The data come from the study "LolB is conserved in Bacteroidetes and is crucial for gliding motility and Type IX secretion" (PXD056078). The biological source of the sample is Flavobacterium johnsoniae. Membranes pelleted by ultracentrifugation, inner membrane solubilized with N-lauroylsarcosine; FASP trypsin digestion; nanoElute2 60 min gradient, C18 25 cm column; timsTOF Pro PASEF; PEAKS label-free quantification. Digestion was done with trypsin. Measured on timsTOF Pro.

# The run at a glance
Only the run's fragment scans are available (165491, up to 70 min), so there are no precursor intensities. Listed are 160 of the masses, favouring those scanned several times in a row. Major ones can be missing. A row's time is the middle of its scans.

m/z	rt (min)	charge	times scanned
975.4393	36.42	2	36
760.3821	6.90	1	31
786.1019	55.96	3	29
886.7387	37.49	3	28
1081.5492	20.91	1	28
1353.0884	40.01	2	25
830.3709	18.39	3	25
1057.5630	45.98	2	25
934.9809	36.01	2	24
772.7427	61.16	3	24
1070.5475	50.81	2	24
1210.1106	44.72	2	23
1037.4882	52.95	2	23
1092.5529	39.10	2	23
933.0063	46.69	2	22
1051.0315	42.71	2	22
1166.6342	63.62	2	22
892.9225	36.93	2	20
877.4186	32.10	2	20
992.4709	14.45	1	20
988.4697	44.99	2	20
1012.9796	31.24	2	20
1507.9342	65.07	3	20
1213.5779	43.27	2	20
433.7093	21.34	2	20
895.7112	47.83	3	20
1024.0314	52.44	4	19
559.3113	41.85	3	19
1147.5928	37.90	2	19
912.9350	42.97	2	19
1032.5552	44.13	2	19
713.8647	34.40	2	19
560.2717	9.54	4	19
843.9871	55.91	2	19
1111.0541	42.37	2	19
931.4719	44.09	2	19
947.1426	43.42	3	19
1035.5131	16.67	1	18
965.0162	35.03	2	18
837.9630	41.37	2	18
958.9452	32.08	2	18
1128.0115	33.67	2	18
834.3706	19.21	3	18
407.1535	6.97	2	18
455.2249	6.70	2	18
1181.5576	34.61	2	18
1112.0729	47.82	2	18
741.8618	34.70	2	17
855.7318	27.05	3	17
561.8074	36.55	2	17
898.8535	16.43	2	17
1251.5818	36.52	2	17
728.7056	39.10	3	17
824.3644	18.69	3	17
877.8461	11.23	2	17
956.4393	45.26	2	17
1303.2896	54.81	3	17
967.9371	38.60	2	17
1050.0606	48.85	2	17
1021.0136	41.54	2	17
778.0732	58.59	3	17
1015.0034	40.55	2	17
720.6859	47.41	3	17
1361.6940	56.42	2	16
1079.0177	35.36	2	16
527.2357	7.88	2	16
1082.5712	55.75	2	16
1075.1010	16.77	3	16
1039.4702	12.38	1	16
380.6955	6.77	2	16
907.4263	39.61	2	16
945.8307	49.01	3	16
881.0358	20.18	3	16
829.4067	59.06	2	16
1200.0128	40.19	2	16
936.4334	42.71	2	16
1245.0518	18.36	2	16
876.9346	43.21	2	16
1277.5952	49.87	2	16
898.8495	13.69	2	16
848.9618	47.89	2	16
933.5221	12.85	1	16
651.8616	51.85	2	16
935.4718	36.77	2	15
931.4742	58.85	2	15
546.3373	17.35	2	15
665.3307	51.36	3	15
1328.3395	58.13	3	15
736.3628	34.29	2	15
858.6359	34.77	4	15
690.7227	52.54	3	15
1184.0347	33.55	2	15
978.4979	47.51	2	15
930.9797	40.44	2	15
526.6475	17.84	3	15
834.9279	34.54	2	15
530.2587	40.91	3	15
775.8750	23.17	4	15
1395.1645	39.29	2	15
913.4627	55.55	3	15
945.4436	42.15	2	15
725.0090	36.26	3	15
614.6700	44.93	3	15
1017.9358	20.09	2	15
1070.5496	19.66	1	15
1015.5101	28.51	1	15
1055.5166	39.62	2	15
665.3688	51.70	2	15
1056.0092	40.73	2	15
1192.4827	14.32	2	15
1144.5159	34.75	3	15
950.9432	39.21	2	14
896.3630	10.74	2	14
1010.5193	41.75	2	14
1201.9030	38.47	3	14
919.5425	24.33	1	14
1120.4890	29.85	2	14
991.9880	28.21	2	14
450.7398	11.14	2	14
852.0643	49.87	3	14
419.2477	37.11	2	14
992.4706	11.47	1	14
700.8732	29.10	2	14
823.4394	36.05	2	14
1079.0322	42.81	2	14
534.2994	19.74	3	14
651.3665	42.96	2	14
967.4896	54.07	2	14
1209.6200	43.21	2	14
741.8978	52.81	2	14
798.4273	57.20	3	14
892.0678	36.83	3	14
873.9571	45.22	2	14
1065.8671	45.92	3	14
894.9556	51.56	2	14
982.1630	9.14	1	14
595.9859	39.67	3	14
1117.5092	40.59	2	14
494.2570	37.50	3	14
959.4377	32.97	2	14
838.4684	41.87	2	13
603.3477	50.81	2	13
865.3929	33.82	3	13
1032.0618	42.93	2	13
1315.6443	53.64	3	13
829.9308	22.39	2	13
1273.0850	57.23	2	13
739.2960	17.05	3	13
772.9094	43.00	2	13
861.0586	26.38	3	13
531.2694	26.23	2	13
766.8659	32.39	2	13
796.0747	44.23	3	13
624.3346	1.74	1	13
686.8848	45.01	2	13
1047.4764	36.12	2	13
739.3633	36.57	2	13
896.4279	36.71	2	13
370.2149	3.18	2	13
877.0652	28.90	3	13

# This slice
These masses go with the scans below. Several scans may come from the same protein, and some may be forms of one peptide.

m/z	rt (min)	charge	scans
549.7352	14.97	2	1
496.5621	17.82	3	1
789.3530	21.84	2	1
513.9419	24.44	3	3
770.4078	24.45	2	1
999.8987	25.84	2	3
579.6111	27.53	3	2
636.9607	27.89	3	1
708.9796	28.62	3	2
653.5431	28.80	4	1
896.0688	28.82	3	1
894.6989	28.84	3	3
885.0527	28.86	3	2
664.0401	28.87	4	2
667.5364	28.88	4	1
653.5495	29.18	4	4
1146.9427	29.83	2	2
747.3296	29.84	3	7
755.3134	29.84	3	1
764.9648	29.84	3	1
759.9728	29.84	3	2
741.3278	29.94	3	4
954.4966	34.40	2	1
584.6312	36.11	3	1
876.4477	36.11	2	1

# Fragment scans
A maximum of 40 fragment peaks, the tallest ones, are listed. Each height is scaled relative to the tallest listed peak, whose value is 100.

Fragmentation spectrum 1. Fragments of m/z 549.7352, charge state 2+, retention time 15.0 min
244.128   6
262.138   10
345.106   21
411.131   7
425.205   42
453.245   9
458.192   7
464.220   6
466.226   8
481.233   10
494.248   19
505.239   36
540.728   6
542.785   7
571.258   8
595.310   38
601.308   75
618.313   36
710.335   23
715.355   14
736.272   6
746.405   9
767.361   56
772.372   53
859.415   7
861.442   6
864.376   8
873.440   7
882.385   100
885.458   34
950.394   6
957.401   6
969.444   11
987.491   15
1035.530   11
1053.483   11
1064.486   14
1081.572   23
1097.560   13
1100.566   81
Candidate sequences:
- DTDGDGIYDK - 99%
Protein: OmpA/MotB domain protein (Fjoh_0697, A5FM39)
Peak assignments:
244.128   6 "y2-18"
262.138   10 "y2"
345.106   21 "internal-DGDG"
411.131   7 "none"
425.205   42 "y3"
453.245   9 "none"
458.192   7 "none"
464.220   6 "none"
466.226   8 "none"
481.233   10 "none"
494.248   19 "none"
505.239   36 "none"
540.728   6 "p-18^2"
542.785   7 "none"
571.258   8 "none"
595.310   38 "y5"
601.308   75 "none"
618.313   36 "none"
710.335   23 "y6"
715.355   14 "none"
736.272   6 "none"
746.405   9 "none"
767.361   56 "y7"
772.372   53 "none"
859.415   7 "none"
861.442   6 "none"
864.376   8 "y8-18"
873.440   7 "none"
882.385   100 "y8"
885.458   34 "none"
950.394   6 "none"
957.401   6 "none"
969.444   11 "none"
987.491   15 "none"
1035.530   11 "none"
1053.483   11 "none"
1064.486   14 "none"
1081.572   23 "none"
1097.560   13 "none"
1100.566   81 "none"

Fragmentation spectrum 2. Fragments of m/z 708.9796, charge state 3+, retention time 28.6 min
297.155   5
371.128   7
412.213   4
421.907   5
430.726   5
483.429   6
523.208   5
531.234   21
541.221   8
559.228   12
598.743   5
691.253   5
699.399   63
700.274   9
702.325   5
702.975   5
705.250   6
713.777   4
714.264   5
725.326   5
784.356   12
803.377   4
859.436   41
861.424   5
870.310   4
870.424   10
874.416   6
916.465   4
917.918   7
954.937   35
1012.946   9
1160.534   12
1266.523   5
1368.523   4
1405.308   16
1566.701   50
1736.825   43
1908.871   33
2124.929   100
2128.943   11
Candidate sequences:
- TDGDGIYDKDDAC[+57.0215]PDVAGLK - 90%
Protein: OmpA/MotB domain protein (Fjoh_0697, A5FM39)
Peak assignments:
297.155   5 "none"
371.128   7 "none"
412.213   4 "none"
421.907   5 "none"
430.726   5 "none"
483.429   6 "none"
523.208   5 "none"
531.234   21 "none"
541.221   8 "b6-18"
559.228   12 "b6"
598.743   5 "none"
691.253   5 "none"
699.399   63 "y7"
700.274   9 "none"
702.325   5 "y13^2"
702.975   5 "p-18^3"
705.250   6 "b13-17^2"
713.777   4 "b13^2"
714.264   5 "none"
725.326   5 "none"
784.356   12 "none"
803.377   4 "none"
859.436   41 "y8"
861.424   5 "none"
870.310   4 "none"
870.424   10 "none"
874.416   6 "none"
916.465   4 "none"
917.918   7 "y17-17^2"
954.937   35 "y18^2"
1012.946   9 "none"
1160.534   12 "y11"
1266.523   5 "b12"
1368.523   4 "none"
1405.308   16 "none"
1566.701   50 "y14"
1736.825   43 "y16"
1908.871   33 "y18"
2124.929   100 "none"
2128.943   11 "none"

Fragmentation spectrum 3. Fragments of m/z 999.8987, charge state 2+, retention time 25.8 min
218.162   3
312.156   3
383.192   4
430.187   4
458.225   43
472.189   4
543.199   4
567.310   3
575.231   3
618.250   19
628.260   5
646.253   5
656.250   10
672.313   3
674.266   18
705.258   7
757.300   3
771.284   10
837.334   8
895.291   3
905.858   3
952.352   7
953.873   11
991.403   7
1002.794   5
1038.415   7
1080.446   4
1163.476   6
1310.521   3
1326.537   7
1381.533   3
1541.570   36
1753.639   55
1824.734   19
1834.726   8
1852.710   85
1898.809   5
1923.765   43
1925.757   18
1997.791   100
Candidate sequences:
- DTDGDGIYDKDDAC[+57.0215]PDVAG - 99%
Protein: OmpA/MotB domain protein (Fjoh_0697, A5FM39)
Peak assignments:
218.162   3 "none"
312.156   3 "internal-PDV"
383.192   4 "internal-PDVA"
430.187   4 "none"
458.225   43 "y5"
472.189   4 "internal-C[+57.0215]PDV"
543.199   4 "none"
567.310   3 "none"
575.231   3 "none"
618.250   19 "y6"
628.260   5 "none"
646.253   5 "none"
656.250   10 "b7-18"
672.313   3 "none"
674.266   18 "b7"
705.258   7 "none"
757.300   3 "none"
771.284   10 "b14^2"
837.334   8 "b8"
895.291   3 "none"
905.858   3 "none"
952.352   7 "b9"
953.873   11 "b18-17^2"
991.403   7 "p-17^2"
1002.794   5 "none"
1038.415   7 "none"
1080.446   4 "b10"
1163.476   6 "none"
1310.521   3 "b12"
1326.537   7 "none"
1381.533   3 "b13"
1541.570   36 "b14"
1753.639   55 "b16"
1824.734   19 "none"
1834.726   8 "b17-18"
1852.710   85 "b17"
1898.809   5 "none"
1923.765   43 "b18"
1925.757   18 "none"
1997.791   100 "none"

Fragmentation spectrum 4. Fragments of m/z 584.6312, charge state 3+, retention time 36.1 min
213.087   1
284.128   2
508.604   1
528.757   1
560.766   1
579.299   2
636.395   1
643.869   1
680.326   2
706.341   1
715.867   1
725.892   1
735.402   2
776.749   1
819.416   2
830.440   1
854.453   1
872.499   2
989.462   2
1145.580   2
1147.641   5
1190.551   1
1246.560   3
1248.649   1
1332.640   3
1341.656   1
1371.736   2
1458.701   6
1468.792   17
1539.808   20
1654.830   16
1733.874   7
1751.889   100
Candidate sequences:
- PDAPSHFQHTAGLVFK - 99%
Protein: OmpA/MotB domain protein (Fjoh_0697, A5FM39)
Peak assignments:
213.087   1 "b2"
284.128   2 "b3"
508.604   1 "none"
528.757   1 "none"
560.766   1 "none"
579.299   2 "none"
636.395   1 "none"
643.869   1 "none"
680.326   2 "b13^2"
706.341   1 "none"
715.867   1 "none"
725.892   1 "y13-18^2"
735.402   2 "none"
776.749   1 "none"
819.416   2 "y15-17^2"
830.440   1 "none"
854.453   1 "none"
872.499   2 "y8"
989.462   2 "none"
1145.580   2 "none"
1147.641   5 "y10"
1190.551   1 "none"
1246.560   3 "b12"
1248.649   1 "none"
1332.640   3 "none"
1341.656   1 "b13-18"
1371.736   2 "y12"
1458.701   6 "b14"
1468.792   17 "y13"
1539.808   20 "y14"
1654.830   16 "y15"
1733.874   7 "none"
1751.889   100 "p"

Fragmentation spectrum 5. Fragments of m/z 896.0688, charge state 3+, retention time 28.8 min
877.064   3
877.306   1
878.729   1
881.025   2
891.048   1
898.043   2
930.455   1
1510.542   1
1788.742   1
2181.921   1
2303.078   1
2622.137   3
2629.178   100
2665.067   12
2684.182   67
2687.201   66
Candidate sequences:
- FGGK[+57.0215]DTDGDGIYDKDDAC[+57.0215]PDVAGLK - 15%
- FGGKDTDGDGIYDK[+57.0215]DDAC[+57.0215]PDVAGLK - 10%
Protein: OmpA/MotB domain protein (Fjoh_0697, A5FM39), if the peptide is right
Peak assignments, taking the likeliest candidate:
877.064   3 "none"
877.306   1 "none"
878.729   1 "none"
881.025   2 "none"
891.048   1 "none"
898.043   2 "none"
930.455   1 "y9"
1510.542   1 "none"
1788.742   1 "none"
2181.921   1 "none"
2303.078   1 "none"
2622.137   3 "none"
2629.178   100 "none"
2665.067   12 "none"
2684.182   67 "none"
2687.201   66 "none"

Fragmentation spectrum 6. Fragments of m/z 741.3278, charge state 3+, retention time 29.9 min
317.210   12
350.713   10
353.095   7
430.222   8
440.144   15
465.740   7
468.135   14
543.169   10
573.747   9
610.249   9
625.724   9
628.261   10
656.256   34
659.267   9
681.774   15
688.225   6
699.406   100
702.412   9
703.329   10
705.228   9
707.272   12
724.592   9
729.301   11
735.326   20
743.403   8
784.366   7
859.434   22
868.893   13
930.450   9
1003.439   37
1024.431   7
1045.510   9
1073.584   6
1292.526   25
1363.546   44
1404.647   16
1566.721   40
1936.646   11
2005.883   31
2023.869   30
Candidate sequences:
- DTD[-18.0106]GDGIYDKDDAC[+57.0215]PDVAGLK - 15%
- DTDGD[-18.0106]GIYDKDDAC[+57.0215]PDVAGLK - 15%
Protein: OmpA/MotB domain protein (Fjoh_0697, A5FM39), if the peptide is right
Peak assignments, taking the likeliest candidate:
317.210   12 "none"
350.713   10 "none"
353.095   7 "none"
430.222   8 "y8^2"
440.144   15 "none"
465.740   7 "y9^2"
468.135   14 "b5-18"
543.169   10 "b6"
573.747   9 "none"
610.249   9 "none"
625.724   9 "none"
628.261   10 "a7"
656.256   34 "b7"
659.267   9 "none"
681.774   15 "none"
688.225   6 "none"
699.406   100 "y7"
702.412   9 "none"
703.329   10 "none"
705.228   9 "none"
707.272   12 "none"
724.592   9 "none"
729.301   11 "none"
735.326   20 "p-18^3"
743.403   8 "none"
784.366   7 "none"
859.434   22 "y8"
868.893   13 "none"
930.450   9 "none"
1003.439   37 "y19^2"
1024.431   7 "none"
1045.510   9 "y10"
1073.584   6 "none"
1292.526   25 "none"
1363.546   44 "b13"
1404.647   16 "none"
1566.721   40 "y14"
1936.646   11 "none"
2005.883   31 "y19"
2023.869   30 "none"

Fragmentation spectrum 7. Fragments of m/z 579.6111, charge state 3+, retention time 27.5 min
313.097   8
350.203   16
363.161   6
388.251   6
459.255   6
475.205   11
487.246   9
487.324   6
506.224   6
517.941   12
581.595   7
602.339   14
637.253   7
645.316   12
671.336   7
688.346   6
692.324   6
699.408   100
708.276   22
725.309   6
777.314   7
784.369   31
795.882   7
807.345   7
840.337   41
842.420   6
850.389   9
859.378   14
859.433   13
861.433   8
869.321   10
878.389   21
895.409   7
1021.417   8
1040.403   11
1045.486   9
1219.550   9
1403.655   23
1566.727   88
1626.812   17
Against scan 2, this peptide measures about 388.11 Da lighter. Shared peaks include scan 2's y7, y8 and y14.
Candidate sequences:
- GIYDKDDAC[+57.0215]PDVAGLK - 99%
Protein: OmpA/MotB domain protein (Fjoh_0697, A5FM39)
Peak assignments:
313.097   8 "none"
350.203   16 "y7^2"
363.161   6 "none"
388.251   6 "y4"
459.255   6 "none"
475.205   11 "none"
487.246   9 "none"
487.324   6 "y5"
506.224   6 "none"
517.941   12 "none"
581.595   7 "none"
602.339   14 "y6"
637.253   7 "none"
645.316   12 "none"
671.336   7 "none"
688.346   6 "none"
692.324   6 "b6"
699.408   100 "y7"
708.276   22 "none"
725.309   6 "none"
777.314   7 "none"
784.369   31 "none"
795.882   7 "none"
807.345   7 "b7"
840.337   41 "none"
842.420   6 "y8-17"
850.389   9 "a8"
859.378   14 "none"
859.433   13 "y8"
861.433   8 "none"
869.321   10 "none"
878.389   21 "b8"
895.409   7 "none"
1021.417   8 "none"
1040.403   11 "none"
1045.486   9 "y10"
1219.550   9 "none"
1403.655   23 "y13"
1566.727   88 "y14"
1626.812   17 "none"

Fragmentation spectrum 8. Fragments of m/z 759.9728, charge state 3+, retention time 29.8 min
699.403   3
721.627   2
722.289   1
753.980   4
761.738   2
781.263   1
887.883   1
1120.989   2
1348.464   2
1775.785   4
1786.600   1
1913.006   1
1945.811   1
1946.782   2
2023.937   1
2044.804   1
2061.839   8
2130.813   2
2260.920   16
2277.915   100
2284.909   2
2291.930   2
Candidate sequences:
- DTDGDGIYDKDDAC[+57.0215]PDVAGLK + a calcium ion in place of two protons (+37.947 Da) (site open) - 40%
Protein: OmpA/MotB domain protein (Fjoh_0697, A5FM39), if the peptide is right
Peak assignments:
699.403   3 "y7"
721.627   2 "none"
722.289   1 "none"
753.980   4 "p-18^3"
761.738   2 "none"
781.263   1 "b14-18^2"
887.883   1 "y16^2"
1120.989   2 "none"
1348.464   2 "none"
1775.785   4 "none"
1786.600   1 "none"
1913.006   1 "none"
1945.811   1 "none"
1946.782   2 "none"
2023.937   1 "none"
2044.804   1 "y19-17"
2061.839   8 "y19"
2130.813   2 "none"
2260.920   16 "none"
2277.915   100 "p"
2284.909   2 "none"
2291.930   2 "none"

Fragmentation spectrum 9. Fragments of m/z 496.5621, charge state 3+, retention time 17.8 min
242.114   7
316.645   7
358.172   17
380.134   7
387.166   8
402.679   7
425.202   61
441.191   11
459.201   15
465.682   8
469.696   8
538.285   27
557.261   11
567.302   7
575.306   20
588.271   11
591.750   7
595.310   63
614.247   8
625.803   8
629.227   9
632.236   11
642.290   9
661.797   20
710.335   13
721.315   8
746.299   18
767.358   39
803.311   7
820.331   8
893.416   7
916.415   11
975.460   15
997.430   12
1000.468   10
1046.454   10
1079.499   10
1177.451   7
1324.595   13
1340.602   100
Against scan 1, this peptide measures about 389.21 Da heavier. Recurring here: scan 1's y3, y5, y6 and y7.
Candidate sequences:
- FGGKDTDGDGIYDK - 99%
Protein: OmpA/MotB domain protein (Fjoh_0697, A5FM39)
Peak assignments:
242.114   7 "none"
316.645   7 "none"
358.172   17 "internal-GGKD"
380.134   7 "none"
387.166   8 "none"
402.679   7 "none"
425.202   61 "y3"
441.191   11 "none"
459.201   15 "none"
465.682   8 "none"
469.696   8 "none"
538.285   27 "y4"
557.261   11 "none"
567.302   7 "none"
575.306   20 "none"
588.271   11 "b6-18"
591.750   7 "none"
595.310   63 "y5"
614.247   8 "none"
625.803   8 "none"
629.227   9 "none"
632.236   11 "none"
642.290   9 "y12^2"
661.797   20 "y13-18^2"
710.335   13 "y6"
721.315   8 "b7"
746.299   18 "none"
767.358   39 "y7"
803.311   7 "none"
820.331   8 "none"
893.416   7 "none"
916.415   11 "none"
975.460   15 "none"
997.430   12 "none"
1000.468   10 "none"
1046.454   10 "b11-17"
1079.499   10 "none"
1177.451   7 "none"
1324.595   13 "none"
1340.602   100 "y13"

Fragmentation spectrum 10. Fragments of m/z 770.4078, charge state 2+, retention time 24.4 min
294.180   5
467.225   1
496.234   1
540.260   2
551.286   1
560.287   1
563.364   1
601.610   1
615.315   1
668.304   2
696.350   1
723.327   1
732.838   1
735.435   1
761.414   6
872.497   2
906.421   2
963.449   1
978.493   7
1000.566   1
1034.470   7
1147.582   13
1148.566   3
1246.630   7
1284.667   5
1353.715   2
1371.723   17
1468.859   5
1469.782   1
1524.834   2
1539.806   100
Compared with scan 4, this peptide measures about 212.07 Da lighter. The peaks in common include scan 4's y8 and y12. Shifted by that mass: scan 4's b12 to 1034.47 (b10 here), b14 to 1246.63 (b12 here).
Candidate sequences:
- APSHFQHTAGLVFK - 99%
Protein: OmpA/MotB domain protein (Fjoh_0697, A5FM39)
Peak assignments:
294.180   5 "y2"
467.225   1 "none"
496.234   1 "none"
540.260   2 "b5"
551.286   1 "none"
560.287   1 "none"
563.364   1 "y5"
601.610   1 "none"
615.315   1 "b12-17^2"
668.304   2 "b6"
696.350   1 "none"
723.327   1 "none"
732.838   1 "none"
735.435   1 "y7"
761.414   6 "p-18^2"
872.497   2 "y8"
906.421   2 "b8"
963.449   1 "none"
978.493   7 "none"
1000.566   1 "y9"
1034.470   7 "b10"
1147.582   13 "b11"
1148.566   3 "none"
1246.630   7 "b12"
1284.667   5 "y11"
1353.715   2 "y12-18"
1371.723   17 "y12"
1468.859   5 "none"
1469.782   1 "none"
1524.834   2 "none"
1539.806   100 "p"

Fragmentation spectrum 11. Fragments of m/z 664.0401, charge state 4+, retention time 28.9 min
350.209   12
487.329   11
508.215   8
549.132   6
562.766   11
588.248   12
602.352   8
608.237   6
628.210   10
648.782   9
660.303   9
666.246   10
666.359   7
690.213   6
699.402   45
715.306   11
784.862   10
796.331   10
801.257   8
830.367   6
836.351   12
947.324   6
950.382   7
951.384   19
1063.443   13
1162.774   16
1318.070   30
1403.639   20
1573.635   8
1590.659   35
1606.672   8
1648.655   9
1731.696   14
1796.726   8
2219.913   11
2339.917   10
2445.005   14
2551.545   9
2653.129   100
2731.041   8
Candidate sequences:
- FGGKDTDGDGIYDKDDAC[+57.0215]PDVAGLK with an aluminium ion in place of three protons (+23.958 Da); the site is not settled - 40%
Protein: OmpA/MotB domain protein (Fjoh_0697, A5FM39), if the peptide is right
Peak assignments:
350.209   12 "y7^2"
487.329   11 "y5"
508.215   8 "none"
549.132   6 "none"
562.766   11 "none"
588.248   12 "none"
602.352   8 "y6"
608.237   6 "none"
628.210   10 "none"
648.782   9 "none"
660.303   9 "none"
666.246   10 "none"
666.359   7 "none"
690.213   6 "none"
699.402   45 "y7"
715.306   11 "none"
784.862   10 "none"
796.331   10 "none"
801.257   8 "none"
830.367   6 "none"
836.351   12 "b24^3"
947.324   6 "none"
950.382   7 "b10"
951.384   19 "none"
1063.443   13 "none"
1162.774   16 "none"
1318.070   30 "none"
1403.639   20 "none"
1573.635   8 "y14-17"
1590.659   35 "y14"
1606.672   8 "none"
1648.655   9 "none"
1731.696   14 "none"
1796.726   8 "none"
2219.913   11 "none"
2339.917   10 "none"
2445.005   14 "none"
2551.545   9 "none"
2653.129   100 "p"
2731.041   8 "none"

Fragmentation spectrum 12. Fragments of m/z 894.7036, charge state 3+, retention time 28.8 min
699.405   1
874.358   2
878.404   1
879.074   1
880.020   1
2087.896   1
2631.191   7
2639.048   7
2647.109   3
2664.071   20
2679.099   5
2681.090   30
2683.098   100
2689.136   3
Candidate sequences:
- FGGKDTDGDGIYDKDDAC[+57.0215]PDVAGLK and an iron(III) ion in place of three protons (+52.911 Da), position not fixed by the fragments - 40%
Protein: OmpA/MotB domain protein (Fjoh_0697, A5FM39), if the peptide is right
Peak assignments:
699.405   1 "y7"
874.358   2 "none"
878.404   1 "none"
879.074   1 "none"
880.020   1 "none"
2087.896   1 "none"
2631.191   7 "none"
2639.048   7 "none"
2647.109   3 "none"
2664.071   20 "none"
2679.099   5 "none"
2681.090   30 "none"
2683.098   100 "none"
2689.136   3 "none"

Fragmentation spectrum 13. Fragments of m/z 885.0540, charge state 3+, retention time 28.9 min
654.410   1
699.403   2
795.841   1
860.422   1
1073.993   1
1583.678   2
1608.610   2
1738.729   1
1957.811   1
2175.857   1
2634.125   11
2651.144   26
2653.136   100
Candidate sequences:
- FGGKDTDGDGIYDKDDAC[+57.0215]PDVAGLK with an aluminium ion in place of three protons (+23.958 Da); the site is not settled - 40%
Protein: OmpA/MotB domain protein (Fjoh_0697, A5FM39), if the peptide is right
Peak assignments:
654.410   1 "none"
699.403   2 "y7"
795.841   1 "y14^2"
860.422   1 "none"
1073.993   1 "none"
1583.678   2 "none"
1608.610   2 "b15"
1738.729   1 "none"
1957.811   1 "none"
2175.857   1 "none"
2634.125   11 "none"
2651.144   26 "none"
2653.136   100 "p"

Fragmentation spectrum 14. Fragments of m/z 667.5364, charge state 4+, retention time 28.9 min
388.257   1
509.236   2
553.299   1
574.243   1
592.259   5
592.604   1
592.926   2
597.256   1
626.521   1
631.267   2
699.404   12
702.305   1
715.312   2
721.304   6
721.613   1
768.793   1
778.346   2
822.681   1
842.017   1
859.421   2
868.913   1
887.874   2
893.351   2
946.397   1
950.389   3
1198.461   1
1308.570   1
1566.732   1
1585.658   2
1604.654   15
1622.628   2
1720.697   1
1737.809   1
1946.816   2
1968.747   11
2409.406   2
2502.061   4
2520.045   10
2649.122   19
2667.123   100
Candidate sequences:
- FGGKDTDGDGIYDKDDAC[+57.0215]PDVAGLK with a calcium ion in place of two protons (+37.947 Da); the site is not settled - 40%
Protein: OmpA/MotB domain protein (Fjoh_0697, A5FM39), if the peptide is right
Peak assignments:
388.257   1 "y4"
509.236   2 "none"
553.299   1 "internal-PDVAGL"
574.243   1 "none"
592.259   5 "y16^3"
592.604   1 "none"
592.926   2 "none"
597.256   1 "none"
626.521   1 "none"
631.267   2 "none"
699.404   12 "y7"
702.305   1 "none"
715.312   2 "none"
721.304   6 "b7"
721.613   1 "none"
768.793   1 "none"
778.346   2 "b8"
822.681   1 "none"
842.017   1 "none"
859.421   2 "y8"
868.913   1 "none"
887.874   2 "y16^2"
893.351   2 "b9"
946.397   1 "none"
950.389   3 "b10"
1198.461   1 "y11"
1308.570   1 "y12-18"
1566.732   1 "none"
1585.658   2 "none"
1604.654   15 "y14"
1622.628   2 "b15"
1720.697   1 "none"
1737.809   1 "none"
1946.816   2 "y18"
1968.747   11 "b18"
2409.406   2 "none"
2502.061   4 "y24-18"
2520.045   10 "y24"
2649.122   19 "none"
2667.123   100 "p"

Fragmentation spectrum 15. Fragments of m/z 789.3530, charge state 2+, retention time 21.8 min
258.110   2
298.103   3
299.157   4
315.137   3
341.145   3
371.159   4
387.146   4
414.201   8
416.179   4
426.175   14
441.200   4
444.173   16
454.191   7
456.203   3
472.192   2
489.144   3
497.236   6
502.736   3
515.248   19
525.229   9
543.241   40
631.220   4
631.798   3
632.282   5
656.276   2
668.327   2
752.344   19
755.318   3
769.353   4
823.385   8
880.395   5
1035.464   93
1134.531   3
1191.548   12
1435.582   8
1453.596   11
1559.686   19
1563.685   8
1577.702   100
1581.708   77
Candidate sequences:
- EDAAGVPDAPSHFQH - 90%
Protein: OmpA/MotB domain protein (Fjoh_0697, A5FM39)
Peak assignments:
258.110   2 "internal-DAA"
298.103   3 "b3-18"
299.157   4 "none"
315.137   3 "none"
341.145   3 "none"
371.159   4 "none"
387.146   4 "b4"
414.201   8 "none"
416.179   4 "a5"
426.175   14 "none"
441.200   4 "none"
444.173   16 "b5"
454.191   7 "none"
456.203   3 "none"
472.192   2 "none"
489.144   3 "none"
497.236   6 "none"
502.736   3 "none"
515.248   19 "a6"
525.229   9 "b6-18"
543.241   40 "b6"
631.220   4 "none"
631.798   3 "y12^2"
632.282   5 "none"
656.276   2 "none"
668.327   2 "none"
752.344   19 "y6"
755.318   3 "b8"
769.353   4 "none"
823.385   8 "y7"
880.395   5 "none"
1035.464   93 "y9"
1134.531   3 "y10"
1191.548   12 "y11"
1435.582   8 "none"
1453.596   11 "none"
1559.686   19 "none"
1563.685   8 "none"
1577.702   100 "p"
1581.708   77 "none"

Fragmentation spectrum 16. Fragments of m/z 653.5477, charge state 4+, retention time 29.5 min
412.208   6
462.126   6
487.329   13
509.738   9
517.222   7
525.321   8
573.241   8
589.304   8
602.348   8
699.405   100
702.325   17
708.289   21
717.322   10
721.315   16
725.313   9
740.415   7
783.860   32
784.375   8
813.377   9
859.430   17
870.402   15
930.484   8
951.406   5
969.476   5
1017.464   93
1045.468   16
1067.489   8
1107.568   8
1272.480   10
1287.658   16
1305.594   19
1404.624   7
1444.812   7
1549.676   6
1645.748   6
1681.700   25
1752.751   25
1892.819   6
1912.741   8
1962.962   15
Candidate sequences:
- FGGKDTDGD[-18.0106]GIYDKDDAC[+57.0215]PDVAGLK - 30%
Protein: OmpA/MotB domain protein (Fjoh_0697, A5FM39), if the peptide is right
Peak assignments:
412.208   6 "none"
462.126   6 "internal-DDAC[+57.0215]"
487.329   13 "y5"
509.738   9 "none"
517.222   7 "none"
525.321   8 "none"
573.241   8 "none"
589.304   8 "none"
602.348   8 "y6"
699.405   100 "y7"
702.325   17 "y13^2"
708.289   21 "none"
717.322   10 "b14-18^2"
721.315   16 "b7"
725.313   9 "none"
740.415   7 "none"
783.860   32 "y14^2"
784.375   8 "none"
813.377   9 "none"
859.430   17 "y8"
870.402   15 "none"
930.484   8 "y9"
951.406   5 "none"
969.476   5 "none"
1017.464   93 "a11"
1045.468   16 "b11"
1067.489   8 "none"
1107.568   8 "none"
1272.480   10 "none"
1287.658   16 "none"
1305.594   19 "none"
1404.624   7 "none"
1444.812   7 "none"
1549.676   6 "y14-17"
1645.748   6 "none"
1681.700   25 "b16"
1752.751   25 "b17"
1892.819   6 "none"
1912.741   8 "b18"
1962.962   15 "none"

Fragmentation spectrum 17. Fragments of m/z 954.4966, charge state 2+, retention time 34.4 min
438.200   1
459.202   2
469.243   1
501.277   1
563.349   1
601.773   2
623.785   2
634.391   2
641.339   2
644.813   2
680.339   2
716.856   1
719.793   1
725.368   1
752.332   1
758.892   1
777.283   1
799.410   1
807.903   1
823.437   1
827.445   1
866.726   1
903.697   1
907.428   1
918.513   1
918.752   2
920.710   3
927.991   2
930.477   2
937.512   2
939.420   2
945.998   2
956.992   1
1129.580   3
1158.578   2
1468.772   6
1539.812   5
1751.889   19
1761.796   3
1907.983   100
Candidate sequences:
- GVPDAPSHFQHTAGLVFK - 85%
Protein: OmpA/MotB domain protein (Fjoh_0697, A5FM39)
Peak assignments:
438.200   1 "none"
459.202   2 "none"
469.243   1 "none"
501.277   1 "none"
563.349   1 "y5"
601.773   2 "none"
623.785   2 "none"
634.391   2 "y6"
641.339   2 "none"
644.813   2 "none"
680.339   2 "none"
716.856   1 "none"
719.793   1 "none"
725.368   1 "none"
752.332   1 "none"
758.892   1 "none"
777.283   1 "none"
799.410   1 "none"
807.903   1 "b16^2"
823.437   1 "none"
827.445   1 "none"
866.726   1 "none"
903.697   1 "none"
907.428   1 "none"
918.513   1 "none"
918.752   2 "none"
920.710   3 "none"
927.991   2 "none"
930.477   2 "none"
937.512   2 "none"
939.420   2 "none"
945.998   2 "none"
956.992   1 "none"
1129.580   3 "none"
1158.578   2 "none"
1468.772   6 "y13"
1539.812   5 "y14"
1751.889   19 "y16"
1761.796   3 "none"
1907.983   100 "p"

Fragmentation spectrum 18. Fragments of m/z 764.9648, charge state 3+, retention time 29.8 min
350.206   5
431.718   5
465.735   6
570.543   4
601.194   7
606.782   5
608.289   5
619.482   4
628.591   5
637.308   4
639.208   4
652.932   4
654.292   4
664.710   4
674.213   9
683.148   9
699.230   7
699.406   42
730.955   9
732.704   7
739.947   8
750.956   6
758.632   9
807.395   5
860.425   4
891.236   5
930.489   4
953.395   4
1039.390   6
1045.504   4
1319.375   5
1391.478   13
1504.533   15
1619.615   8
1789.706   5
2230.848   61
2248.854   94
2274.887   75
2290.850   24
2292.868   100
Candidate sequences:
- DTDGDGIYDKDDAC[+57.0215]PDVAGLK and an iron(III) ion in place of three protons (+52.911 Da), position not fixed by the fragments - 40%
Protein: OmpA/MotB domain protein (Fjoh_0697, A5FM39), if the peptide is right
Peak assignments:
350.206   5 "y7^2"
431.718   5 "none"
465.735   6 "y9^2"
570.543   4 "none"
601.194   7 "none"
606.782   5 "none"
608.289   5 "none"
619.482   4 "none"
628.591   5 "none"
637.308   4 "none"
639.208   4 "none"
652.932   4 "none"
654.292   4 "none"
664.710   4 "none"
674.213   9 "none"
683.148   9 "none"
699.230   7 "none"
699.406   42 "y7"
730.955   9 "none"
732.704   7 "none"
739.947   8 "none"
750.956   6 "none"
758.632   9 "none"
807.395   5 "none"
860.425   4 "none"
891.236   5 "none"
930.489   4 "y9"
953.395   4 "none"
1039.390   6 "none"
1045.504   4 "y10"
1319.375   5 "none"
1391.478   13 "none"
1504.533   15 "none"
1619.615   8 "y14"
1789.706   5 "y16"
2230.848   61 "none"
2248.854   94 "none"
2274.887   75 "none"
2290.850   24 "none"
2292.868   100 "p"

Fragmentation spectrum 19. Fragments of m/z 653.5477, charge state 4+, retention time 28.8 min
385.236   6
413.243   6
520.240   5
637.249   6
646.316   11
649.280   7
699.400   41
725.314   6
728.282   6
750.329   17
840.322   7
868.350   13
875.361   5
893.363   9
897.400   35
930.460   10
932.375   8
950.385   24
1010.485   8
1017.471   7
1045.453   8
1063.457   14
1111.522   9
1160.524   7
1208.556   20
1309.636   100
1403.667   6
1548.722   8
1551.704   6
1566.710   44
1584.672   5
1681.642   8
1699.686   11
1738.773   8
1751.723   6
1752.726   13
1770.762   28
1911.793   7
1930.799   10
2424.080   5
Candidate sequences: not identified

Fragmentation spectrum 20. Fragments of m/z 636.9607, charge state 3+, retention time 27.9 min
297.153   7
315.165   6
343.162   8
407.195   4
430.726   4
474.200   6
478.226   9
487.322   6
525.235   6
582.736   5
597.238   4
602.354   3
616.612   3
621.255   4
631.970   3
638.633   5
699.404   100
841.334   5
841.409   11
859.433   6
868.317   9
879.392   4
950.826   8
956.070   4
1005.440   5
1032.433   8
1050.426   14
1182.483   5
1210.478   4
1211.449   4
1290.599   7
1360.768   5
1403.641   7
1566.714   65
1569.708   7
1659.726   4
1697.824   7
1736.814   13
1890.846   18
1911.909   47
Compared with scan 7, this peptide measures about 172.05 Da heavier. Recurring here: that scan's y5, y6, y7, y8, y13 and y14. Moved by the same mass: that scan's b8 to 1050.43 (b10 here).
Candidate sequences:
- GDGIYDKDDAC[+57.0215]PDVAGLK - 90%
Protein: OmpA/MotB domain protein (Fjoh_0697, A5FM39)
Peak assignments:
297.153   7 "none"
315.165   6 "a4"
343.162   8 "b4"
407.195   4 "internal-YDK"
430.726   4 "none"
474.200   6 "none"
478.226   9 "none"
487.322   6 "y5"
525.235   6 "none"
582.736   5 "none"
597.238   4 "none"
602.354   3 "y6"
616.612   3 "none"
621.255   4 "b6"
631.970   3 "none"
638.633   5 "none"
699.404   100 "y7"
841.334   5 "none"
841.409   11 "y8-18"
859.433   6 "y8"
868.317   9 "none"
879.392   4 "none"
950.826   8 "none"
956.070   4 "none"
1005.440   5 "none"
1032.433   8 "b10-18"
1050.426   14 "b10"
1182.483   5 "none"
1210.478   4 "b11"
1211.449   4 "none"
1290.599   7 "none"
1360.768   5 "none"
1403.641   7 "y13"
1566.714   65 "y14"
1569.708   7 "none"
1659.726   4 "none"
1697.824   7 "none"
1736.814   13 "y16"
1890.846   18 "none"
1911.909   47 "none"

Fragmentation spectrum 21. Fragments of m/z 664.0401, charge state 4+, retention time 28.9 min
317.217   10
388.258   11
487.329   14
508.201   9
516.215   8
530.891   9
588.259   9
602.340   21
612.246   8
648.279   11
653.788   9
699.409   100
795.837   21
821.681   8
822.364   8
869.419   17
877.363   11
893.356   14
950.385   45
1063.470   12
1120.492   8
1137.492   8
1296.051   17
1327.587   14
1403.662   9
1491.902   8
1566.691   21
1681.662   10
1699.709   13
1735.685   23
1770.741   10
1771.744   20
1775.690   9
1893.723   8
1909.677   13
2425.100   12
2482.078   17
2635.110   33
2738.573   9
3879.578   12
Candidate sequences:
- FGGKDTDGDGIYDKDDAC[+57.0215]PDVAGLK with an aluminium ion in place of three protons (+23.958 Da) (unlocalised) - 40%
Protein: OmpA/MotB domain protein (Fjoh_0697, A5FM39), if the peptide is right
Peak assignments:
317.217   10 "y3"
388.258   11 "y4"
487.329   14 "y5"
508.201   9 "none"
516.215   8 "none"
530.891   9 "y14^3"
588.259   9 "none"
602.340   21 "y6"
612.246   8 "none"
648.279   11 "none"
653.788   9 "none"
699.409   100 "y7"
795.837   21 "y14^2"
821.681   8 "none"
822.364   8 "none"
869.419   17 "none"
877.363   11 "none"
893.356   14 "b9"
950.385   45 "b10"
1063.470   12 "b11"
1120.492   8 "none"
1137.492   8 "none"
1296.051   17 "none"
1327.587   14 "none"
1403.662   9 "none"
1491.902   8 "none"
1566.691   21 "none"
1681.662   10 "none"
1699.709   13 "none"
1735.685   23 "none"
1770.741   10 "none"
1771.744   20 "none"
1775.690   9 "none"
1893.723   8 "none"
1909.677   13 "none"
2425.100   12 "none"
2482.078   17 "none"
2635.110   33 "none"
2738.573   9 "none"
3879.578   12 "none"

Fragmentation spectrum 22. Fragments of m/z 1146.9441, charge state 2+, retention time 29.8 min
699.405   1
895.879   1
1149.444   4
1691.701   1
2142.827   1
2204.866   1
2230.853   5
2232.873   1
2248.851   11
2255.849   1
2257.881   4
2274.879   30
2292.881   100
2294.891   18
Candidate sequences:
- DTDGDGIYDKDDAC[+57.0215]PDVAGLK plus an iron(III) ion in place of three protons (+52.911 Da), site not determined - 40%
Protein: OmpA/MotB domain protein (Fjoh_0697, A5FM39), if the peptide is right
Peak assignments:
699.405   1 "y7"
895.879   1 "none"
1149.444   4 "none"
1691.701   1 "none"
2142.827   1 "none"
2204.866   1 "none"
2230.853   5 "none"
2232.873   1 "none"
2248.851   11 "none"
2255.849   1 "none"
2257.881   4 "none"
2274.879   30 "none"
2292.881   100 "p"
2294.891   18 "none"

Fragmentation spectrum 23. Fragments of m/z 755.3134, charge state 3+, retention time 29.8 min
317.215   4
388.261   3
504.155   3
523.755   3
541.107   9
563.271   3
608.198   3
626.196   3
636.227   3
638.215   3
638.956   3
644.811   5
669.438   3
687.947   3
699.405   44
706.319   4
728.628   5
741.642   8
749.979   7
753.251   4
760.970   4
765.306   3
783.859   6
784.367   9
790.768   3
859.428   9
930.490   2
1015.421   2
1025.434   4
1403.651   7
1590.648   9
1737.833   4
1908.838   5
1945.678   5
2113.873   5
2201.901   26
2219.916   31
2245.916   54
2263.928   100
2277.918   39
Candidate sequences: unknown

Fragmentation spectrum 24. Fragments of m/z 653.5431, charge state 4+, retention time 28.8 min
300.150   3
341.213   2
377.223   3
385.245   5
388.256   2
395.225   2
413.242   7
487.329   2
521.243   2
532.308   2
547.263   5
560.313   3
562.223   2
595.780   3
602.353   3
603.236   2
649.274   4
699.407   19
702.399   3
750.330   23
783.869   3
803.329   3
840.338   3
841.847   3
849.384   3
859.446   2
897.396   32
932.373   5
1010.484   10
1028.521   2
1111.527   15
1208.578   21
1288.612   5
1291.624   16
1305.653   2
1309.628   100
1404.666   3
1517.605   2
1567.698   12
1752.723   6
Candidate sequences:
- FGGKDT[-18.0106]DGDGIYDKDDAC[+57.0215]PDVAGLK - 10%
- FGGKDTD[-18.0106]GDGIYDKDDAC[+57.0215]PDVAGLK - 10%
- FGGKDTDGD[-18.0106]GIYDKDDAC[+57.0215]PDVAGLK - 10%
- FGGKD[-18.0106]TDGDGIYDKDDAC[+57.0215]PDVAGLK - 10%
Protein: OmpA/MotB domain protein (Fjoh_0697, A5FM39), if the peptide is right
Peak assignments, taking the likeliest candidate:
300.150   3 "none"
341.213   2 "none"
377.223   3 "none"
385.245   5 "none"
388.256   2 "y4"
395.225   2 "none"
413.242   7 "none"
487.329   2 "y5"
521.243   2 "none"
532.308   2 "none"
547.263   5 "none"
560.313   3 "none"
562.223   2 "none"
595.780   3 "none"
602.353   3 "y6"
603.236   2 "none"
649.274   4 "none"
699.407   19 "y7"
702.399   3 "none"
750.330   23 "none"
783.869   3 "y14^2"
803.329   3 "none"
840.338   3 "none"
841.847   3 "none"
849.384   3 "none"
859.446   2 "y8"
897.396   32 "none"
932.373   5 "b10"
1010.484   10 "none"
1028.521   2 "none"
1111.527   15 "none"
1208.578   21 "none"
1288.612   5 "y12"
1291.624   16 "none"
1305.653   2 "none"
1309.628   100 "none"
1404.666   3 "none"
1517.605   2 "none"
1567.698   12 "none"
1752.723   6 "b17"

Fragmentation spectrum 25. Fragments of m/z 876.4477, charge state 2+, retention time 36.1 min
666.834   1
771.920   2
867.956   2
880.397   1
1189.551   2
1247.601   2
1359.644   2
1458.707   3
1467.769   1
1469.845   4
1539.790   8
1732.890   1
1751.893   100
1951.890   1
Relative to scan 10, the neutral mass is about 212.08 Da heavier. Moved by the same mass: scan 10's b6 to 880.40 (b8 here), b11 to 1359.64 (b13 here), b12 to 1458.71 (b14 here).
Candidate sequences:
- PDAPSHFQHTAGLVFK - 90%
Protein: OmpA/MotB domain protein (Fjoh_0697, A5FM39)
Peak assignments:
666.834   1 "none"
771.920   2 "none"
867.956   2 "none"
880.397   1 "b8"
1189.551   2 "b11"
1247.601   2 "none"
1359.644   2 "b13"
1458.707   3 "b14"
1467.769   1 "none"
1469.845   4 "none"
1539.790   8 "y14"
1732.890   1 "none"
1751.893   100 "p"
1951.890   1 "none"

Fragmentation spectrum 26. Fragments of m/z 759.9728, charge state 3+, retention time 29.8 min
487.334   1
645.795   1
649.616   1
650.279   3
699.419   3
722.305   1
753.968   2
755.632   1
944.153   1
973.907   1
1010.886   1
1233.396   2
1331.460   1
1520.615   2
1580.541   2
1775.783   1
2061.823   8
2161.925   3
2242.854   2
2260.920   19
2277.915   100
Candidate sequences:
- DTDGDGIYDKDDAC[+57.0215]PDVAGLK + a calcium ion in place of two protons (+37.947 Da) (site open) - 40%
Protein: OmpA/MotB domain protein (Fjoh_0697, A5FM39), if the peptide is right
Peak assignments:
487.334   1 "none"
645.795   1 "none"
649.616   1 "none"
650.279   3 "none"
699.419   3 "none"
722.305   1 "none"
753.968   2 "p-18^3"
755.632   1 "none"
944.153   1 "none"
973.907   1 "y18^2"
1010.886   1 "none"
1233.396   2 "none"
1331.460   1 "none"
1520.615   2 "none"
1580.541   2 "none"
1775.783   1 "none"
2061.823   8 "y19"
2161.925   3 "none"
2242.854   2 "none"
2260.920   19 "none"
2277.915   100 "p"

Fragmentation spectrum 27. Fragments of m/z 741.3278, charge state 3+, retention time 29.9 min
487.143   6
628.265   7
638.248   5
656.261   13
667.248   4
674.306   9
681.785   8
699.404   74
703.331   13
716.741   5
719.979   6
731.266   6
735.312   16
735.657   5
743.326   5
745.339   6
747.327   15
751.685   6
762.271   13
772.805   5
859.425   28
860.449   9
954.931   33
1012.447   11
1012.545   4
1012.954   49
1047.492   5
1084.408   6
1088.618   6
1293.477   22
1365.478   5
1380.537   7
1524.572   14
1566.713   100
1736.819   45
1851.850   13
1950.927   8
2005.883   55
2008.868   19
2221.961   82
Candidate sequences:
- DT[-18.0106]DGDGIYDKDDAC[+57.0215]PDVAGLK - 20%
- D[-18.0106]TDGDGIYDKDDAC[+57.0215]PDVAGLK - 15%
Protein: OmpA/MotB domain protein (Fjoh_0697, A5FM39), if the peptide is right
Peak assignments, taking the likeliest candidate:
487.143   6 "none"
628.265   7 "none"
638.248   5 "b7-18"
656.261   13 "b7"
667.248   4 "none"
674.306   9 "none"
681.785   8 "none"
699.404   74 "y7"
703.331   13 "none"
716.741   5 "none"
719.979   6 "none"
731.266   6 "none"
735.312   16 "p-18^3"
735.657   5 "p-17^3"
743.326   5 "none"
745.339   6 "none"
747.327   15 "none"
751.685   6 "none"
762.271   13 "b14^2"
772.805   5 "none"
859.425   28 "y8"
860.449   9 "none"
954.931   33 "y18^2"
1012.447   11 "y19^2"
1012.545   4 "none"
1012.954   49 "none"
1047.492   5 "none"
1084.408   6 "none"
1088.618   6 "none"
1293.477   22 "none"
1365.478   5 "none"
1380.537   7 "none"
1524.572   14 "none"
1566.713   100 "y14"
1736.819   45 "y16"
1851.850   13 "y17"
1950.927   8 "none"
2005.883   55 "y19-18"
2008.868   19 "none"
2221.961   82 "p"

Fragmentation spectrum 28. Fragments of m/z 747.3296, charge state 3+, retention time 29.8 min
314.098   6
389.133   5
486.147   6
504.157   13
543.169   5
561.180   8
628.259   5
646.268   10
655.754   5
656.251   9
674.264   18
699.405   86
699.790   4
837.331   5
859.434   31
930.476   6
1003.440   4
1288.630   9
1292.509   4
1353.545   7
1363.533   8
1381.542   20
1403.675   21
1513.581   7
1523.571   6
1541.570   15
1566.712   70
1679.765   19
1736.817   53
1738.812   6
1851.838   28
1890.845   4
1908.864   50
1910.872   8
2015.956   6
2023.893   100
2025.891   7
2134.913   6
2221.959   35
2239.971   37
Relative to scan 2, this peptide measures about 115.05 Da heavier. The peaks in common include that scan's y7, y8, y14, y16 and y18. Shifted by that mass: that scan's b6 to 674.26 (b7 here).
Candidate sequences:
- DTDGDGIYDKDDAC[+57.0215]PDVAGLK - 99%
Protein: OmpA/MotB domain protein (Fjoh_0697, A5FM39)
Peak assignments:
314.098   6 "b3-18"
389.133   5 "b4"
486.147   6 "b5-18"
504.157   13 "b5"
543.169   5 "b6-18"
561.180   8 "b6"
628.259   5 "none"
646.268   10 "a7"
655.754   5 "b12^2"
656.251   9 "b7-18"
674.264   18 "b7"
699.405   86 "y7"
699.790   4 "none"
837.331   5 "b8"
859.434   31 "y8"
930.476   6 "y9"
1003.440   4 "y19-18^2"
1288.630   9 "y12"
1292.509   4 "none"
1353.545   7 "a13"
1363.533   8 "b13-18"
1381.542   20 "b13"
1403.675   21 "none"
1513.581   7 "a14"
1523.571   6 "b14-18"
1541.570   15 "b14"
1566.712   70 "y14"
1679.765   19 "none"
1736.817   53 "y16"
1738.812   6 "none"
1851.838   28 "y17"
1890.845   4 "y18-18"
1908.864   50 "y18"
1910.872   8 "none"
2015.956   6 "none"
2023.893   100 "y19"
2025.891   7 "none"
2134.913   6 "none"
2221.959   35 "none"
2239.971   37 "p"

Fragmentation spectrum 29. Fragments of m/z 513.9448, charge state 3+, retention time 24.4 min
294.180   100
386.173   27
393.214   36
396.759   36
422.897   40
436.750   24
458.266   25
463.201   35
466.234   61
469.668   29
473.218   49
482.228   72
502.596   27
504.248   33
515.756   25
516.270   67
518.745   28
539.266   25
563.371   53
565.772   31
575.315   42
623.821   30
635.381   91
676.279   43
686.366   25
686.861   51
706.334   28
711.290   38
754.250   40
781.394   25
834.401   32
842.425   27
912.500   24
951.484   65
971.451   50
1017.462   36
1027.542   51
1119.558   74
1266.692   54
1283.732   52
Candidate sequences:
- APSHFQHTAGLVFK - 25%
Protein: OmpA/MotB domain protein (Fjoh_0697, A5FM39), if the peptide is right
Peak assignments:
294.180   100 "y2"
386.173   27 "none"
393.214   36 "none"
396.759   36 "none"
422.897   40 "none"
436.750   24 "y8^2"
458.266   25 "none"
463.201   35 "none"
466.234   61 "none"
469.668   29 "none"
473.218   49 "none"
482.228   72 "none"
502.596   27 "none"
504.248   33 "none"
515.756   25 "none"
516.270   67 "none"
518.745   28 "none"
539.266   25 "none"
563.371   53 "none"
565.772   31 "b11-17^2"
575.315   42 "none"
623.821   30 "b12^2"
635.381   91 "none"
676.279   43 "none"
686.366   25 "y12^2"
686.861   51 "none"
706.334   28 "none"
711.290   38 "none"
754.250   40 "none"
781.394   25 "none"
834.401   32 "none"
842.425   27 "none"
912.500   24 "none"
951.484   65 "none"
971.451   50 "none"
1017.462   36 "b10-17"
1027.542   51 "none"
1119.558   74 "none"
1266.692   54 "y11-18"
1283.732   52 "none"

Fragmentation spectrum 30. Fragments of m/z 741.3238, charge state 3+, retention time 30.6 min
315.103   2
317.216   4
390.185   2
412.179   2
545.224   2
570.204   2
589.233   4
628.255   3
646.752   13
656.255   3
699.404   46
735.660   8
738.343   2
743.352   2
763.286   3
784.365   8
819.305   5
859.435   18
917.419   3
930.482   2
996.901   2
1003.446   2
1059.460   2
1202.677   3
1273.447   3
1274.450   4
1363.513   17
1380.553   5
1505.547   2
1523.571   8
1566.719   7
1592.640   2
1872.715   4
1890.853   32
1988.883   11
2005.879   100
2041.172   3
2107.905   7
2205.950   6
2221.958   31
Compared with scan 28, this peptide measures about 18.02 Da lighter. Recurring here: that scan's y7, y8, y9 and y14. Moved by the same mass, divided by the ion's charge: that scan's b7 to 656.26, b8 to 819.31, b12^2 to 646.75, b13 to 1363.51, b14 to 1523.57.
Candidate sequences:
- DTDGD[-18.0106]GIYDKDDAC[+57.0215]PDVAGLK - 75%
Protein: OmpA/MotB domain protein (Fjoh_0697, A5FM39), if the peptide is right
Peak assignments:
315.103   2 "none"
317.216   4 "y3"
390.185   2 "none"
412.179   2 "none"
545.224   2 "none"
570.204   2 "none"
589.233   4 "b11^2"
628.255   3 "a7"
646.752   13 "b12^2"
656.255   3 "b7"
699.404   46 "y7"
735.660   8 "p-17^3"
738.343   2 "none"
743.352   2 "none"
763.286   3 "none"
784.365   8 "none"
819.305   5 "b8"
859.435   18 "y8"
917.419   3 "y17^2"
930.482   2 "y9"
996.901   2 "none"
1003.446   2 "y19^2"
1059.460   2 "none"
1202.677   3 "none"
1273.447   3 "none"
1274.450   4 "none"
1363.513   17 "b13"
1380.553   5 "none"
1505.547   2 "b14-18"
1523.571   8 "b14"
1566.719   7 "y14"
1592.640   2 "none"
1872.715   4 "none"
1890.853   32 "y18"
1988.883   11 "y19-17"
2005.879   100 "y19"
2041.172   3 "none"
2107.905   7 "none"
2205.950   6 "none"
2221.958   31 "p"

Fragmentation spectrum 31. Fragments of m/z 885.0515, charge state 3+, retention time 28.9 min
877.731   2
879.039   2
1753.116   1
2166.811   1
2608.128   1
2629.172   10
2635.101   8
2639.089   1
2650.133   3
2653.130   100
Candidate sequences:
- FGGKDTDGDGIYDKDDAC[+57.0215]PDVAGLK with an aluminium ion in place of three protons (+23.958 Da); the site is not settled - 40%
Protein: OmpA/MotB domain protein (Fjoh_0697, A5FM39), if the peptide is right
Peak assignments:
877.731   2 "none"
879.039   2 "p-18^3"
1753.116   1 "none"
2166.811   1 "b20"
2608.128   1 "none"
2629.172   10 "none"
2635.101   8 "none"
2639.089   1 "none"
2650.133   3 "none"
2653.130   100 "p"

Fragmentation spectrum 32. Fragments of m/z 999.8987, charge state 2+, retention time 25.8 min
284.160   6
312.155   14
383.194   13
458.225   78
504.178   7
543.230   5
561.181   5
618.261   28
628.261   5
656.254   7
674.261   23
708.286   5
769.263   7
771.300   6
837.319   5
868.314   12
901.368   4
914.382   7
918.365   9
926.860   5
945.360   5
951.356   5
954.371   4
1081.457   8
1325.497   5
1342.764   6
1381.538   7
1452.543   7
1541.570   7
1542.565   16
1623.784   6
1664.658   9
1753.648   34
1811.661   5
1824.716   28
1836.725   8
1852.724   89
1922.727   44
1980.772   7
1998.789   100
The same precursor as scan 3 and at about the same time. The peaks in common include that scan's b8, b13, b14, b14^2, b16, b17, y5 and y6.
Candidate sequences:
- DTDGDGIYDKDDAC[+57.0215]PDVAG - 90%
Protein: OmpA/MotB domain protein (Fjoh_0697, A5FM39)
Peak assignments:
284.160   6 "none"
312.155   14 "internal-PDV"
383.194   13 "internal-PDVA"
458.225   78 "y5"
504.178   7 "none"
543.230   5 "none"
561.181   5 "b6"
618.261   28 "y6"
628.261   5 "none"
656.254   7 "b7-18"
674.261   23 "b7"
708.286   5 "none"
769.263   7 "none"
771.300   6 "b14^2"
837.319   5 "b8"
868.314   12 "b16-18^2"
901.368   4 "none"
914.382   7 "none"
918.365   9 "b17-17^2"
926.860   5 "b17^2"
945.360   5 "none"
951.356   5 "none"
954.371   4 "none"
1081.457   8 "none"
1325.497   5 "none"
1342.764   6 "none"
1381.538   7 "b13"
1452.543   7 "none"
1541.570   7 "b14"
1542.565   16 "none"
1623.784   6 "none"
1664.658   9 "none"
1753.648   34 "b16"
1811.661   5 "none"
1824.716   28 "a17"
1836.725   8 "none"
1852.724   89 "b17"
1922.727   44 "none"
1980.772   7 "none"
1998.789   100 "p"

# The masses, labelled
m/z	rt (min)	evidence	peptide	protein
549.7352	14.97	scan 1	DTDGDGIYDK	OmpA/MotB domain protein (A5FM39)
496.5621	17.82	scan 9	FGGKDTDGDGIYDK	OmpA/MotB domain protein (A5FM39)
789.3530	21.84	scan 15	EDAAGVPDAPSHFQH	OmpA/MotB domain protein (A5FM39)
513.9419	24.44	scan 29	APSHFQHTAGLVFK (only a guess)	OmpA/MotB domain protein (A5FM39), if the peptide is right
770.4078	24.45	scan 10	APSHFQHTAGLVFK	OmpA/MotB domain protein (A5FM39)
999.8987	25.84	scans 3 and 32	DTDGDGIYDKDDAC[+57.0215]PDVAG	OmpA/MotB domain protein (A5FM39)
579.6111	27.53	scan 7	GIYDKDDAC[+57.0215]PDVAGLK	OmpA/MotB domain protein (A5FM39)
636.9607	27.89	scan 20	GDGIYDKDDAC[+57.0215]PDVAGLK	OmpA/MotB domain protein (A5FM39)
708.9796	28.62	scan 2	TDGDGIYDKDDAC[+57.0215]PDVAGLK	OmpA/MotB domain protein (A5FM39)
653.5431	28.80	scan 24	FGGKDT[-18.0106]DGDGIYDKDDAC[+57.0215]PDVAGLK (only a guess)	OmpA/MotB domain protein (A5FM39), if the peptide is right
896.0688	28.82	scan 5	FGGK[+57.0215]DTDGDGIYDKDDAC[+57.0215]PDVAGLK (only a guess)	OmpA/MotB domain protein (A5FM39), if the peptide is right
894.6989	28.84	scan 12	FGGKDTDGDGIYDKDDAC[+57.0215]PDVAGLK with an iron(III) ion in place of three protons (+52.911 Da); the site is not settled (only a guess)	OmpA/MotB domain protein (A5FM39), if the peptide is right
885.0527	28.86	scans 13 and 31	FGGKDTDGDGIYDKDDAC[+57.0215]PDVAGLK and an aluminium ion in place of three protons (+23.958 Da), position not fixed by the fragments (only a guess)	OmpA/MotB domain protein (A5FM39), if the peptide is right
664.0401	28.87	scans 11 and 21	FGGKDTDGDGIYDKDDAC[+57.0215]PDVAGLK with an aluminium ion in place of three protons (+23.958 Da); the site is not settled (only a guess)	OmpA/MotB domain protein (A5FM39), if the peptide is right
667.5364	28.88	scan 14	FGGKDTDGDGIYDKDDAC[+57.0215]PDVAGLK with a calcium ion in place of two protons (+37.947 Da) (unlocalised) (only a guess)	OmpA/MotB domain protein (A5FM39), if the peptide is right
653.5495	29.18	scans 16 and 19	FGGKDTDGD[-18.0106]GIYDKDDAC[+57.0215]PDVAGLK (only a guess)	OmpA/MotB domain protein (A5FM39), if the peptide is right
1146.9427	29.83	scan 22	DTDGDGIYDKDDAC[+57.0215]PDVAGLK, carrying an iron(III) ion in place of three protons (+52.911 Da) at an undetermined site (only a guess)	OmpA/MotB domain protein (A5FM39), if the peptide is right
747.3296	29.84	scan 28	DTDGDGIYDKDDAC[+57.0215]PDVAGLK	OmpA/MotB domain protein (A5FM39)
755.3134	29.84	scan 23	no label	-
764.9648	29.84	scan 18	DTDGDGIYDKDDAC[+57.0215]PDVAGLK, carrying an iron(III) ion in place of three protons (+52.911 Da) at an undetermined site (only a guess)	OmpA/MotB domain protein (A5FM39), if the peptide is right
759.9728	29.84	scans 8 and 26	DTDGDGIYDKDDAC[+57.0215]PDVAGLK plus a calcium ion in place of two protons (+37.947 Da), site not determined (only a guess)	OmpA/MotB domain protein (A5FM39), if the peptide is right
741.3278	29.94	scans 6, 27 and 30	DTDGD[-18.0106]GIYDKDDAC[+57.0215]PDVAGLK (uncertain)	OmpA/MotB domain protein (A5FM39), if the peptide is right
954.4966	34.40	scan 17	GVPDAPSHFQHTAGLVFK	OmpA/MotB domain protein (A5FM39)
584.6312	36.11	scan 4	PDAPSHFQHTAGLVFK	OmpA/MotB domain protein (A5FM39)
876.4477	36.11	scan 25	PDAPSHFQHTAGLVFK	OmpA/MotB domain protein (A5FM39)

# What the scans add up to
- Scans 1, 2, 3, 4, 7, 9, 10, 15, 17, 20, 25, 28 and 32: 11 peptides of OmpA/MotB domain protein (Fjoh_0697, A5FM39). These scans cover residues 194-240 of its 487 residues. Scans 5, 6, 8, 11, 12, 13, 14, 16, 18, 21, 22, 24, 26, 27, 29, 30 and 31 may belong here too.